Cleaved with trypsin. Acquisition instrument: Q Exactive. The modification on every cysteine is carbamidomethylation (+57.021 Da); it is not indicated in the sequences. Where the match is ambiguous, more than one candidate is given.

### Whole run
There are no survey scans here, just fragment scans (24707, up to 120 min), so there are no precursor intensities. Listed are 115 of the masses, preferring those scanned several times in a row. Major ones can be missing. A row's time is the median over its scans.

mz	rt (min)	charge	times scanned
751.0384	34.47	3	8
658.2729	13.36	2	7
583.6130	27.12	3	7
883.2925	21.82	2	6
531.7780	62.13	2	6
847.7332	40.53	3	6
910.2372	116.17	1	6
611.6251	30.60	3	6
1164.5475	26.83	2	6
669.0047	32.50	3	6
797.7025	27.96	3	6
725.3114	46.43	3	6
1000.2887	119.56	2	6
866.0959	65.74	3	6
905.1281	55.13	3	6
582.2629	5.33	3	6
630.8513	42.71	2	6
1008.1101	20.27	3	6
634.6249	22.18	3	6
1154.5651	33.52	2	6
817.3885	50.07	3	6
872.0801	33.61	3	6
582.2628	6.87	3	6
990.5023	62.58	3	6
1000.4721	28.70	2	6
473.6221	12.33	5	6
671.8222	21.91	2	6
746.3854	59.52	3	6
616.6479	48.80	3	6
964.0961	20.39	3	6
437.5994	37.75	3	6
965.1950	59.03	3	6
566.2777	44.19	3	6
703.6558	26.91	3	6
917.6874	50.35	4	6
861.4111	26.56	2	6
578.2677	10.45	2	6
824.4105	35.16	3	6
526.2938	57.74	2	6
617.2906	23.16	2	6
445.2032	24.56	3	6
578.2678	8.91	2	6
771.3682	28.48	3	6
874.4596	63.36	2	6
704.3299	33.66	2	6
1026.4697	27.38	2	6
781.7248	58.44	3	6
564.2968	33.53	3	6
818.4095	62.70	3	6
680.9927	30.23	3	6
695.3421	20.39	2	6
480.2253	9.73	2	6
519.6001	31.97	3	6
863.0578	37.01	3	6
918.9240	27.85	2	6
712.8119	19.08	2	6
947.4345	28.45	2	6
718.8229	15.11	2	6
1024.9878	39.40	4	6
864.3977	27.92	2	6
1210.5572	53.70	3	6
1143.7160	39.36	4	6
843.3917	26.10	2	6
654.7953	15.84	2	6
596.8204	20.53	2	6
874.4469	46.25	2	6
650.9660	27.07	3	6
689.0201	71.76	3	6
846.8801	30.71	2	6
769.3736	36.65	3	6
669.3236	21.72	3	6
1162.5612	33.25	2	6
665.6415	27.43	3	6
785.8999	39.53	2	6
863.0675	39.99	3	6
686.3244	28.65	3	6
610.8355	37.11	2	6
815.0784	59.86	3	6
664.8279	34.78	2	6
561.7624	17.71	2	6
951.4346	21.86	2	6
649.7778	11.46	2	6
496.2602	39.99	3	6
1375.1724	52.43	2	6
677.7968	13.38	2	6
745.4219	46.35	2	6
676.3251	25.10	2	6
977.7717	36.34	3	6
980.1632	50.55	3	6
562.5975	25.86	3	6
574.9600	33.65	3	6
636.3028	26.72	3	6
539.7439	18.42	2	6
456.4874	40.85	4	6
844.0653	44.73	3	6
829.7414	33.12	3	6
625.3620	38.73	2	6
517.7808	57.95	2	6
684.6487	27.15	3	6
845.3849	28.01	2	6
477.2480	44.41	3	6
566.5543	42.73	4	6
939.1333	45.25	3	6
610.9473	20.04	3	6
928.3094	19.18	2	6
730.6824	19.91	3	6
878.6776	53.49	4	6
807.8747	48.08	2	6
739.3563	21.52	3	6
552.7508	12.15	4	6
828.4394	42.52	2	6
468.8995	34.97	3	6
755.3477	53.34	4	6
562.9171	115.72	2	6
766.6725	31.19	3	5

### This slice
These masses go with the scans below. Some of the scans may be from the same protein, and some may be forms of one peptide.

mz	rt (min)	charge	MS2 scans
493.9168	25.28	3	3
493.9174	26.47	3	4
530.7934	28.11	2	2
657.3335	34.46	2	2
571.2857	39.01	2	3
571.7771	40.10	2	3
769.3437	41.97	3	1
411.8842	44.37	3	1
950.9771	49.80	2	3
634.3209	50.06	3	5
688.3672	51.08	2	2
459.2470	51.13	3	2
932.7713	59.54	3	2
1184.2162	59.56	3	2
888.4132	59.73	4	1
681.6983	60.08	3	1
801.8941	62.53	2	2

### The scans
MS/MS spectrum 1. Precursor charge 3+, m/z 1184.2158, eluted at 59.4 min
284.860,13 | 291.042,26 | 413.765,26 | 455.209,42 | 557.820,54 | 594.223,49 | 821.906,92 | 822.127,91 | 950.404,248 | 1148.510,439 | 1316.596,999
Identified fragments: y8 950.404, y10 +PT 1148.510, y12 +PA 1316.596
Suggested sequence: EECTQSLIGLATCLPYVGGNAPAPTPDCCTGLK (tentative, 60%)

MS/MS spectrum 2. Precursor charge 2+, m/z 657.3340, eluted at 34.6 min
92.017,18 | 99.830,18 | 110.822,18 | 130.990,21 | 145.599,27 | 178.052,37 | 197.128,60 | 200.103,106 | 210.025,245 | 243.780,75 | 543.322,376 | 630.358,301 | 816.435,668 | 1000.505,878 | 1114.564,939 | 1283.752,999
Identified fragments: y5 543.322, y6 +S 630.358, y7 +W 816.435, y9 +PS 1000.505, y10 +N 1114.564, b2 +AQ 200.103
Suggested sequence: AQNPSWSPSAIR (fairly confident, 90%)

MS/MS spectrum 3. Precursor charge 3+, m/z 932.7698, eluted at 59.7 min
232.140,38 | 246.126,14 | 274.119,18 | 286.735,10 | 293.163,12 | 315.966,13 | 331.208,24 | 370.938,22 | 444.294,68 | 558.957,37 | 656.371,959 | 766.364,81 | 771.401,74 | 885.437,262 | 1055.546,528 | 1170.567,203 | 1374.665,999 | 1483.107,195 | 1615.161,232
Identified fragments: y2 +GR 232.140, y3 +V 331.208, y4 +I 444.294, y6 +PD 656.371, y7 +D 771.401, y8 +N 885.437, y10 +GL 1055.546, y11 +D 1170.567, y13 +GF 1374.665, b2 +SW 274.119, a2 246.126
Suggested sequence: SWNFNYGPAGQSIGFDGLNDPDIVGR (fairly confident, 90%)

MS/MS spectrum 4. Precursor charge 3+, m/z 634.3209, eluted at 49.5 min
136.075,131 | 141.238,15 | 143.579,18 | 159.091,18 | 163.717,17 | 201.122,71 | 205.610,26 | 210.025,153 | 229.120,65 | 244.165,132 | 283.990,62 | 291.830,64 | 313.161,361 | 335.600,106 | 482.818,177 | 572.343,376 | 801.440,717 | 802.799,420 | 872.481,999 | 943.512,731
Identified fragments: y2 +PK 244.165, y6 572.343, y9 +GTA 801.440, y10 +A 872.481, y11 +A 943.512, b2 +VE 229.120, a2 201.122, Y immonium 136.075
Suggested sequence: VEGASFFGYAAGTATGVAPK (fairly confident, 90%)

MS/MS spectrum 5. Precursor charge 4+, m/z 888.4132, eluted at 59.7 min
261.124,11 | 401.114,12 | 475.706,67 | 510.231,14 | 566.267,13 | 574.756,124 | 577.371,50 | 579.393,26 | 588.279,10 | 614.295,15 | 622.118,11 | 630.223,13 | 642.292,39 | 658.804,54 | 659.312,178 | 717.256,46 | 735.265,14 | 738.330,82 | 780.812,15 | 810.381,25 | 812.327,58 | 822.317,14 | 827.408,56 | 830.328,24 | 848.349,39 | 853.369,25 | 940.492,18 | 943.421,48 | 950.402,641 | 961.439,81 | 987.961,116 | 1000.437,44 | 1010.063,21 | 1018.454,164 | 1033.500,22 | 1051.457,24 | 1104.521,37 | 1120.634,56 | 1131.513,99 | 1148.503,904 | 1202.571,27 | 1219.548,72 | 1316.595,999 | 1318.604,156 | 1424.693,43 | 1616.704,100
Identified fragments: y6 738.330, y7 +D 853.369, y8 +P 950.402, y8^2+ 475.706, y9 +T 1051.457, y10 +P 1148.503, y10^2+ 574.756, y11 +A 1219.548, y12 +P 1316.595, y12^2+ 658.804, y19^2+ 987.961, b6 735.265, b7 +L 848.349, b8 +I 961.439, b9 +G 1018.454, b10 +L 1131.513, b11 +A 1202.571, b3-18 401.114, b5-18 630.223, b6-18 717.256, b7-18 830.328, b8-18 943.421, b9-18 1000.437, internal PY 261.124, internal PYVGGN 588.279
Suggested sequence: EECTQSLIGLATCLPYVGGNAPAPTPDCCTGLK (fairly confident, 90%)

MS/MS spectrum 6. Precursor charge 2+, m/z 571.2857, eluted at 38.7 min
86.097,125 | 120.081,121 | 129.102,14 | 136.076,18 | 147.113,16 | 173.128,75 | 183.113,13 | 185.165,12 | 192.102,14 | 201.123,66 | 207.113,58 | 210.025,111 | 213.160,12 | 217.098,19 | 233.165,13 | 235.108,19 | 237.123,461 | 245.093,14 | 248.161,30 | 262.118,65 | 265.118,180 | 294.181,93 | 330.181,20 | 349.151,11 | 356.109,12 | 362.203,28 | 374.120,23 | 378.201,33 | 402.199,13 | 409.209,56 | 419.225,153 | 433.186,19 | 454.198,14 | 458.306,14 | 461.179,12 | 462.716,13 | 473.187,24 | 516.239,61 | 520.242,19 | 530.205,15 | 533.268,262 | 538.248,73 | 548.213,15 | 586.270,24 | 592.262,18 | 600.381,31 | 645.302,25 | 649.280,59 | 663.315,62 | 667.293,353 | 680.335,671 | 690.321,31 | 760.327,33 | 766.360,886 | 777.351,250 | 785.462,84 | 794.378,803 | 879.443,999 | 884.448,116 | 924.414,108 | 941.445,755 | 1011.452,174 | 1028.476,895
Identified fragments: y1 +K 147.113, y2 +T 248.161, y3 +N 362.203, y4 +G 419.225, y5 +N 533.268, y6 +F 680.335, y7 +N 794.378, y8 +F 941.445, y9 +S 1028.476, b2 +IS 201.123, y1-18 129.102, y4-17 402.199, y5-17 516.239, y6-17 663.315, y7-17 777.351, y8-17 924.414, y8-17^2+ 462.716, y9-17 1011.452, b2-18 183.113, b3-18 330.181, a2 173.128, internal SF-28 207.113, internal SF-18 217.098, internal SF 235.108, internal FN 262.118, internal SFN 349.151, internal NFNG 433.186, L/I immonium 86.097, F immonium 120.081
Suggested sequence: ISFNFNGNTK (confident, 99%)
Likely co-fragmented peptide: TYIVEEDFK, 2+, precursor 572.28. Ions: b2 265.118, y2 294.181, b3 378.201, y3 409.209, y4 538.248, y5 667.293, y6 766.360, y7 879.443

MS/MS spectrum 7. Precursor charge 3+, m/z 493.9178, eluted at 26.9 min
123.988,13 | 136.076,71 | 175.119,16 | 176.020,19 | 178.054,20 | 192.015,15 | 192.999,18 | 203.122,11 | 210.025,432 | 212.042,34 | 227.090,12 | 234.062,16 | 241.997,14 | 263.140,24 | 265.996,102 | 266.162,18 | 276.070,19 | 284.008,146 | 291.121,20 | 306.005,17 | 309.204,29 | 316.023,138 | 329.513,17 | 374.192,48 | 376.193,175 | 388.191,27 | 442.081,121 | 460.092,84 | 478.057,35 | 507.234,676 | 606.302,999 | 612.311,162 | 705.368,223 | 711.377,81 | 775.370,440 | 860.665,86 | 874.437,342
Identified fragments: y1 +R 175.119, y3 +SN 376.193, y4 +M 507.234, y5 +V 606.302, y6 +V 705.368, b2 +KH 266.162, b6 612.311, b7 +Y 775.370, b7^2+ 388.191, b8 +V 874.437, internal YV 263.140, Y immonium 136.076
Suggested sequence: KHSSTAYVVMSNR (confident, 99%)

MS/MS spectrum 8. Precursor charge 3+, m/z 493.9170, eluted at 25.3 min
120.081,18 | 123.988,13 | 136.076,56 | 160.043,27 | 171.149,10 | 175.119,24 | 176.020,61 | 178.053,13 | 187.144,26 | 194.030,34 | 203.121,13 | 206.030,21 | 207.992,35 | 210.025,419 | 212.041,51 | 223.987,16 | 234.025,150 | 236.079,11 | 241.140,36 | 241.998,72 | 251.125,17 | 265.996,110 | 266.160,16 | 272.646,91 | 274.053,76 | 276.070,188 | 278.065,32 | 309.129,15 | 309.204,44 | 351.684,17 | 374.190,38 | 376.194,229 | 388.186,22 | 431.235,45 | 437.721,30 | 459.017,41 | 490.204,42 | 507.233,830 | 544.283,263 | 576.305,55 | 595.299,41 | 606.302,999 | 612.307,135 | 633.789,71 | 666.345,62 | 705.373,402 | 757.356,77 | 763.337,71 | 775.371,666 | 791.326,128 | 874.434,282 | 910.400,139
The same precursor as scan 7, but 2 min earlier. Recurring here: scan 7's b7, b7^2+, b8, y1, y3, y4, y5 and y6.
Identified fragments: y1 +R 175.119, y3 +SN 376.194, y4 +M 507.233, y5 +V 606.302, y6 +V 705.373, b2 +KH 266.160, b6 612.307, b7 +Y 775.371, b7^2+ 388.186, b8 +V 874.434, b8^2+ 437.721, y4-17 490.204, b7-18 757.356, Y immonium 136.076
Suggested sequence: KHSSTAYVVMSNR (confident, 99%)

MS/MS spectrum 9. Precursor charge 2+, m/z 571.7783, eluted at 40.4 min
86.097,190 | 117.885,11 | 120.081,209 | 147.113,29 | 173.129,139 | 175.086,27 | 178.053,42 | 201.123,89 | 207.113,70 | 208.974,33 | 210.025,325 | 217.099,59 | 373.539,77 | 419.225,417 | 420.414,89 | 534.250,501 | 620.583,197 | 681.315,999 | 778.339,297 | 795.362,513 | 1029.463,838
Relative to scan 6, this peptide measures about 0.99 Da heavier. Shared peaks include that scan's b2, y1 and y4. Shifted by that mass: that scan's y5 to 534.250, y6 to 681.315, y7 to 795.362, y9 to 1029.463.
Identified fragments: y1 +K 147.113, y4 +GNT 419.225, y5 +N(+0.98) 534.250, y6 +F 681.315, y7 +N 795.362, y9 +SF 1029.463, b2 +IS 201.123, y7-17 778.339, a2 173.129, L/I immonium 86.097, F immonium 120.081
Suggested sequence: ISFNFN(+0.98)GNTK (confident, 98%)

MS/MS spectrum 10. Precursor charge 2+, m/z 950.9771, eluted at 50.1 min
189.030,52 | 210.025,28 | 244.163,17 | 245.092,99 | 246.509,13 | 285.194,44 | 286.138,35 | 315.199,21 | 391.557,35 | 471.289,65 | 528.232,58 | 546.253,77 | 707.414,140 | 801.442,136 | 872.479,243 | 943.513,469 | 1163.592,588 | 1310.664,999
Same neutral mass as scan 4, in a different charge state. Shared peaks include scan 4's y2, y9, y10 and y11.
Identified fragments: y2 +PK 244.163, y3 +A 315.199, y5 +GV 471.289, y9 801.442, y10 +A 872.479, y11 +A 943.513, y13 +GY 1163.592, y14 +F 1310.664, b3 +VEG 286.138
Suggested sequence: VEGASFFGYAAGTATGVAPK (fairly confident, 90%)

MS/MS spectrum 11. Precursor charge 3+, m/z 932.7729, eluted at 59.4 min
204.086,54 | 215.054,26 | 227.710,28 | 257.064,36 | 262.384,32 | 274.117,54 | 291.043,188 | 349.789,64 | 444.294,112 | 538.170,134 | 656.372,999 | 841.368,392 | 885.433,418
Same precursor as scan 3 and at about the same time. Shared peaks include that scan's b2, y4, y6 and y8.
Identified fragments: y4 444.294, y6 +PD 656.372, y8 +ND 885.433, b2 +SW 274.117
Suggested sequence: SWNFNYGPAGQSIGFDGLNDPDIVGR (tentative, 60%)

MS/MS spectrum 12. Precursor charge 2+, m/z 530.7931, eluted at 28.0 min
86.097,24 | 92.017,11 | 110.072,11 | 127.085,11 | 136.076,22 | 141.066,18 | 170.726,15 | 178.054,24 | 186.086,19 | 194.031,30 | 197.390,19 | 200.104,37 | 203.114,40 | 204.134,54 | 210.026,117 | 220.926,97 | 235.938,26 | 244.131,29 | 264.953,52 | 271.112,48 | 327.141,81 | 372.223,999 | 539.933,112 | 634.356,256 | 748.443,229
Identified fragments: y2 +GK 204.134, y4 +PA 372.223, y6 +YV 634.356, b3 +GGA 186.086, internal AQ 200.104, L/I immonium 86.097, Y immonium 136.076
Suggested sequence: GGAQLYVPAGK (fairly confident, 90%)

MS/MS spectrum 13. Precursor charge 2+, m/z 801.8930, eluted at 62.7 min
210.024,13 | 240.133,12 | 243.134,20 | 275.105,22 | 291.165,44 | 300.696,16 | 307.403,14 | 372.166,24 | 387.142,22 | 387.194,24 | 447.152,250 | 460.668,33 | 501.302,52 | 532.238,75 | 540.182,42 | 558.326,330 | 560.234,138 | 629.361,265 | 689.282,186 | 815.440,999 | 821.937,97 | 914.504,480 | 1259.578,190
Identified fragments: y3 +SGK 291.165, y5 +PL 501.302, y6 +G 558.326, y7 +A 629.361, y8 +W 815.440, y9 +V 914.504, b2 +(-17.03)-QY 275.105, b4 +GD 447.152, b5 +L 560.234, b6 +E 689.282, a5 532.238, internal LE 243.134
Suggested sequence: (-17.03)-QYGDLEVWAGPLSGK (confident, 99%)

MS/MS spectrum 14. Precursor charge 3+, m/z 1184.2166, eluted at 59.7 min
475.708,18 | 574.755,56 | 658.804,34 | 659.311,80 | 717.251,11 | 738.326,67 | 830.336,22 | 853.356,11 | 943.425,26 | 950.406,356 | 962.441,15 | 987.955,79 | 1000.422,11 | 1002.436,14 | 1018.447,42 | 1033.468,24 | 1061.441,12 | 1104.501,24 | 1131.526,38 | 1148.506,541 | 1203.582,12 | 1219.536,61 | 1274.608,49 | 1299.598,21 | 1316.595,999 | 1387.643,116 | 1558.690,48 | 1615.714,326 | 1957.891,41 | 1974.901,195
Same neutral mass as scan 5, at another charge and at about the same time. Shared peaks include scan 5's y8, y8^2+, y10, y10^2+, y11, y12, y12^2+ and y19^2+.
Identified fragments: y6 738.326, y7 +D 853.356, y8 +P 950.406, y8^2+ 475.708, y10 +PT 1148.506, y10^2+ 574.755, y11 +A 1219.536, y12 +P 1316.595, y12^2+ 658.804, y13 +A 1387.643, y15 +GN 1558.690, y16 +G 1615.714, y19 +PYV 1974.901, y19^2+ 987.955, b9 1018.447, b10 +L 1131.526, y19-17 1957.891, b6-18 717.251, b7-18 830.336, b8-18 943.425
Suggested sequence: EECTQSLIGLATCLPYVGGNAPAPTPDCCTGLK (fairly confident, 90%)

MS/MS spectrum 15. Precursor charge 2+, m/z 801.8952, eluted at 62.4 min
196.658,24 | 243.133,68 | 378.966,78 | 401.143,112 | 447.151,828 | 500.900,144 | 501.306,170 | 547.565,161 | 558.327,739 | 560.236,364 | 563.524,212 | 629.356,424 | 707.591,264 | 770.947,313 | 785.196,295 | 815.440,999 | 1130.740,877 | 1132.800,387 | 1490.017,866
Same precursor as scan 13 and at about the same time. Shared peaks include scan 13's b4, b5, y5, y6, y7 and y8.
Identified fragments: y5 501.306, y6 +G 558.327, y7 +A 629.356, y8 +W 815.440, b4 447.151, b5 +L 560.236, internal LE 243.133
Suggested sequence: (-17.03)-QYGDLEVWAGPLSGK (fairly confident, 90%)

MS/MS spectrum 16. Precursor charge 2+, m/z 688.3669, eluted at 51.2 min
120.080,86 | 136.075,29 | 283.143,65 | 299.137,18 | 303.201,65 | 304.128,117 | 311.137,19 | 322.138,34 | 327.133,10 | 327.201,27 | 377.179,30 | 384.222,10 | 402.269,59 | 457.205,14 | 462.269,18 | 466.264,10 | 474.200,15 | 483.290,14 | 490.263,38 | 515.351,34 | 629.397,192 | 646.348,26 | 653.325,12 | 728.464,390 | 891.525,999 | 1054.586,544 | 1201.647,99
Identified fragments: y3 +GVK 303.201, y4 +V 402.269, y5 +L 515.351, y6 +N 629.397, y7 +V 728.464, y8 +Y 891.525, y9 +Y 1054.586, y10 +F 1201.647, b3 +SSF 322.138, b3-18 304.128, internal FY-28 283.143, internal YY-28 299.137, internal FY 311.137, internal YY 327.133, internal VNL 327.201, internal YVN 377.179, internal NLVG 384.222, internal FYY 474.200, internal YVNL 490.263, F immonium 120.080, Y immonium 136.075
Suggested sequence: SSFYYVNLVGVK (confident, 99%)

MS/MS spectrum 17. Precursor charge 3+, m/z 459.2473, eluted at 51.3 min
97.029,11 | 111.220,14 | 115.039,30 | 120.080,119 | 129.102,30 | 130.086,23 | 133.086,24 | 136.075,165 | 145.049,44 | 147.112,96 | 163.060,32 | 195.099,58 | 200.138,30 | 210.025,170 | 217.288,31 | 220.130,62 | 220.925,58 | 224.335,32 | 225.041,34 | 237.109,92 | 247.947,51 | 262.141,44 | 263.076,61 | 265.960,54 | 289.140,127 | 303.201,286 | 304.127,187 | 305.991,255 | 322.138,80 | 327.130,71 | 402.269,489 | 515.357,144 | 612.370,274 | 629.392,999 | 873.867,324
The same neutral mass as scan 16, at another charge and at about the same time. The peaks in common include that scan's b3, y3, y4, y5 and y6.
Identified fragments: y1 +K 147.112, y3 +GV 303.201, y4 +V 402.269, y5 +L 515.357, y6 +N 629.392, b3 +SSF 322.138, y1-18 129.102, y1-17 130.086, y6-17 612.370, b3-18 304.127, internal YY 327.130, F immonium 120.080, Y immonium 136.075
Suggested sequence: SSFYYVNLVGVK (confident, 99%)

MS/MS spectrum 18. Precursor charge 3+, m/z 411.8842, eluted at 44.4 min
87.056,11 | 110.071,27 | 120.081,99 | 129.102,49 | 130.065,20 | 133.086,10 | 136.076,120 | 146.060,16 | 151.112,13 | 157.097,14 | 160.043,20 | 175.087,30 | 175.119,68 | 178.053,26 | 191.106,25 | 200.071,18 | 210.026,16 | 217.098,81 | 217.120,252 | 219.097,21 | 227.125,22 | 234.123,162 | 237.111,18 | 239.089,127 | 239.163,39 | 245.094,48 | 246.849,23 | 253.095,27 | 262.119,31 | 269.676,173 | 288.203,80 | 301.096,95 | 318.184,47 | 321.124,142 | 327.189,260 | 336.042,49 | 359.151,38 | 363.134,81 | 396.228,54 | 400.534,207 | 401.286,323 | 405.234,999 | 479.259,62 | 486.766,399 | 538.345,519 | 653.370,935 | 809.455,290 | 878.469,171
Identified fragments: y1 +R 175.119, y2 +L 288.203, y3 +L 401.286, y4 +H 538.345, y4^2+ 269.676, y5 +D 653.370, y5^2+ 327.189, y7 +GV 809.455, y7^2+ 405.234, y8^2+ +Y 486.766, b2 +NF 262.119, y5-18^2+ 318.184, y7-18^2+ 396.228, b2-17 245.094, a1 87.056, a2 234.123, internal GV-28 129.102, internal GV 157.097, internal DH 253.095, internal DHLL 479.259, H immonium 110.071, F immonium 120.081, Y immonium 136.076
Suggested sequence: NFYGVDHLLR (confident, 99%)

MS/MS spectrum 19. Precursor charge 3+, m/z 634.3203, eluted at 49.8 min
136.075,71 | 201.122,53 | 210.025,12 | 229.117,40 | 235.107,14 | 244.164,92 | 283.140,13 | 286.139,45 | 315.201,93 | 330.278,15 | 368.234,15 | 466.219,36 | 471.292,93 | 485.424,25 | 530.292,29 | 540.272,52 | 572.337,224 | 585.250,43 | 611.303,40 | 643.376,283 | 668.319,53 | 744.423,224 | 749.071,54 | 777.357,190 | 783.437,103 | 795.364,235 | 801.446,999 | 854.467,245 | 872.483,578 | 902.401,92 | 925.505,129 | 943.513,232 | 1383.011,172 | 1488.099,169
Same neutral mass as scan 10, at another charge and at about the same time. Shared peaks include that scan's b3, y2, y3, y5, y9, y10 and y11.
Identified fragments: y2 +PK 244.164, y3 +A 315.201, y5 +GV 471.292, y6 +T 572.337, y7 +A 643.376, y8 +T 744.423, y9 +G 801.446, y10 +A 872.483, y11 +A 943.513, b2 +VE 229.117, b3 +G 286.139, b8 795.364, y9-18 783.437, y10-18 854.467, y11-18 925.505, b8-18 777.357, a2 201.122, internal SF 235.107, Y immonium 136.075
Suggested sequence: VEGASFFGYAAGTATGVAPK (confident, 99%)

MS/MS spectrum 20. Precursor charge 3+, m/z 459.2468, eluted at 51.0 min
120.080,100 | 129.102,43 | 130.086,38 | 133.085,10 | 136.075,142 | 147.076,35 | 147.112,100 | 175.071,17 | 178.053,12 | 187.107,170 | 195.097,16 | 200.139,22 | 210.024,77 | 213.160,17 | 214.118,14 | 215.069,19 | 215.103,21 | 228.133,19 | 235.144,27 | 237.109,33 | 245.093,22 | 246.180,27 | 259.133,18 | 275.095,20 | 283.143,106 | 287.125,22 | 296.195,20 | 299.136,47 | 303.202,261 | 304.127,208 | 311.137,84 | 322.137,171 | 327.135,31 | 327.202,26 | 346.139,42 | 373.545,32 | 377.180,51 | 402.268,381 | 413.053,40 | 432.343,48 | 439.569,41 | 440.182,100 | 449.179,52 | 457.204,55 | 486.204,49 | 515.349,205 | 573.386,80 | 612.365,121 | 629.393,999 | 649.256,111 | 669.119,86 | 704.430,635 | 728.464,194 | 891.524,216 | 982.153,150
Same neutral mass as scan 16, at another charge and at about the same time. The peaks in common include scan 16's b3, y3, y4, y5, y6, y7 and y8.
Identified fragments: y1 +K 147.112, y2 +V 246.180, y3 +G 303.202, y4 +V 402.268, y5 +L 515.349, y6 +N 629.393, y7 +V 728.464, y8 +Y 891.524, b2 +SS 175.071, b3 +F 322.137, y1-18 129.102, y1-17 130.086, y6-17 612.365, b3-18 304.127, a2 147.076, internal NL-28 200.139, internal LV 213.160, internal VN 214.118, internal NL 228.133, internal FY-28 283.143, internal FY 311.137, internal VNL 327.202, internal YVN 377.180, F immonium 120.080, Y immonium 136.075
Suggested sequence: SSFYYVNLVGVK (confident, 99%)

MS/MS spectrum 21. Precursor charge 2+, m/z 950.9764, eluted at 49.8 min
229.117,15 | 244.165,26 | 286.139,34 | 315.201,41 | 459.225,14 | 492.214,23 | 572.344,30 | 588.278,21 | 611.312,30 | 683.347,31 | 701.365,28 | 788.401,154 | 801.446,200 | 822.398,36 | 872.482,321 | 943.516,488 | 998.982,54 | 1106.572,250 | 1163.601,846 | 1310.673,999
Same neutral mass as scan 19, in a different charge state and at about the same time. Recurring here: that scan's b2, b3, y2, y3, y6, y9, y10 and y11.
Identified fragments: y2 +PK 244.165, y3 +A 315.201, y6 +TGV 572.344, y9 +GTA 801.446, y10 +A 872.482, y11 +A 943.516, y12 +Y 1106.572, y13 +G 1163.601, y14 +F 1310.673, b2 +VE 229.117, b3 +G 286.139
Suggested sequence: VEGASFFGYAAGTATGVAPK (confident, 99%)

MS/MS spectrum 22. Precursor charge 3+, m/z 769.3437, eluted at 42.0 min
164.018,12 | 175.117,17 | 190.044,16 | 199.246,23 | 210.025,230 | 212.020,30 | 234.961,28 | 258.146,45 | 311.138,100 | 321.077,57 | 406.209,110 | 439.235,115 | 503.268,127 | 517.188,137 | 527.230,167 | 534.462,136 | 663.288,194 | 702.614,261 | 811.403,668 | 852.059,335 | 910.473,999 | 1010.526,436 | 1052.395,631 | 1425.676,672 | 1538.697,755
Identified fragments: y3 +MQK 406.209, y4 +P 503.268, y5 +C 663.288, y8 +NCD 1052.395, b7 811.403, b8 +V 910.473, y2-17 258.146, internal CPMQ 517.188
Suggested sequence: GKPEWNVVVMNNCDCPMQK (fairly confident, 90%)

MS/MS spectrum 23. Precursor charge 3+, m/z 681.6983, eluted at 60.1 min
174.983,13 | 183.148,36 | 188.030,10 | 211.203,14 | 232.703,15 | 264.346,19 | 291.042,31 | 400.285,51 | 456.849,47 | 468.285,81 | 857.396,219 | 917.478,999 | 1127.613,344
Identified fragments: y8 917.478, y10 +PI 1127.613, internal KEPI 468.285
Suggested sequence: SDFVKEPIPIDGLEGLWK (tentative, 60%)

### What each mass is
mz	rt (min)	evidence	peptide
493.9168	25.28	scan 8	KHSSTAYVVMSNR
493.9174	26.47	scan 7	KHSSTAYVVMSNR
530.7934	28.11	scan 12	GGAQLYVPAGK
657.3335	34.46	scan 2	AQNPSWSPSAIR
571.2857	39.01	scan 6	ISFNFNGNTK
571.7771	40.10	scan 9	ISFNFN(+0.98)GNTK
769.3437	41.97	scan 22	GKPEWNVVVMNNCDCPMQK
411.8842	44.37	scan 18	NFYGVDHLLR
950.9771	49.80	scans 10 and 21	VEGASFFGYAAGTATGVAPK
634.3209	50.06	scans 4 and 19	VEGASFFGYAAGTATGVAPK
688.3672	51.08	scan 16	SSFYYVNLVGVK
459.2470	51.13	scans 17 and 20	SSFYYVNLVGVK
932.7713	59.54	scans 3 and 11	SWNFNYGPAGQSIGFDGLNDPDIVGR
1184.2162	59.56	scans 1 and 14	EECTQSLIGLATCLPYVGGNAPAPTPDCCTGLK
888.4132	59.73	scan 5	EECTQSLIGLATCLPYVGGNAPAPTPDCCTGLK
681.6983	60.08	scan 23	SDFVKEPIPIDGLEGLWK (uncertain)
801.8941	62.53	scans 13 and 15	(-17.03)-QYGDLEVWAGPLSGK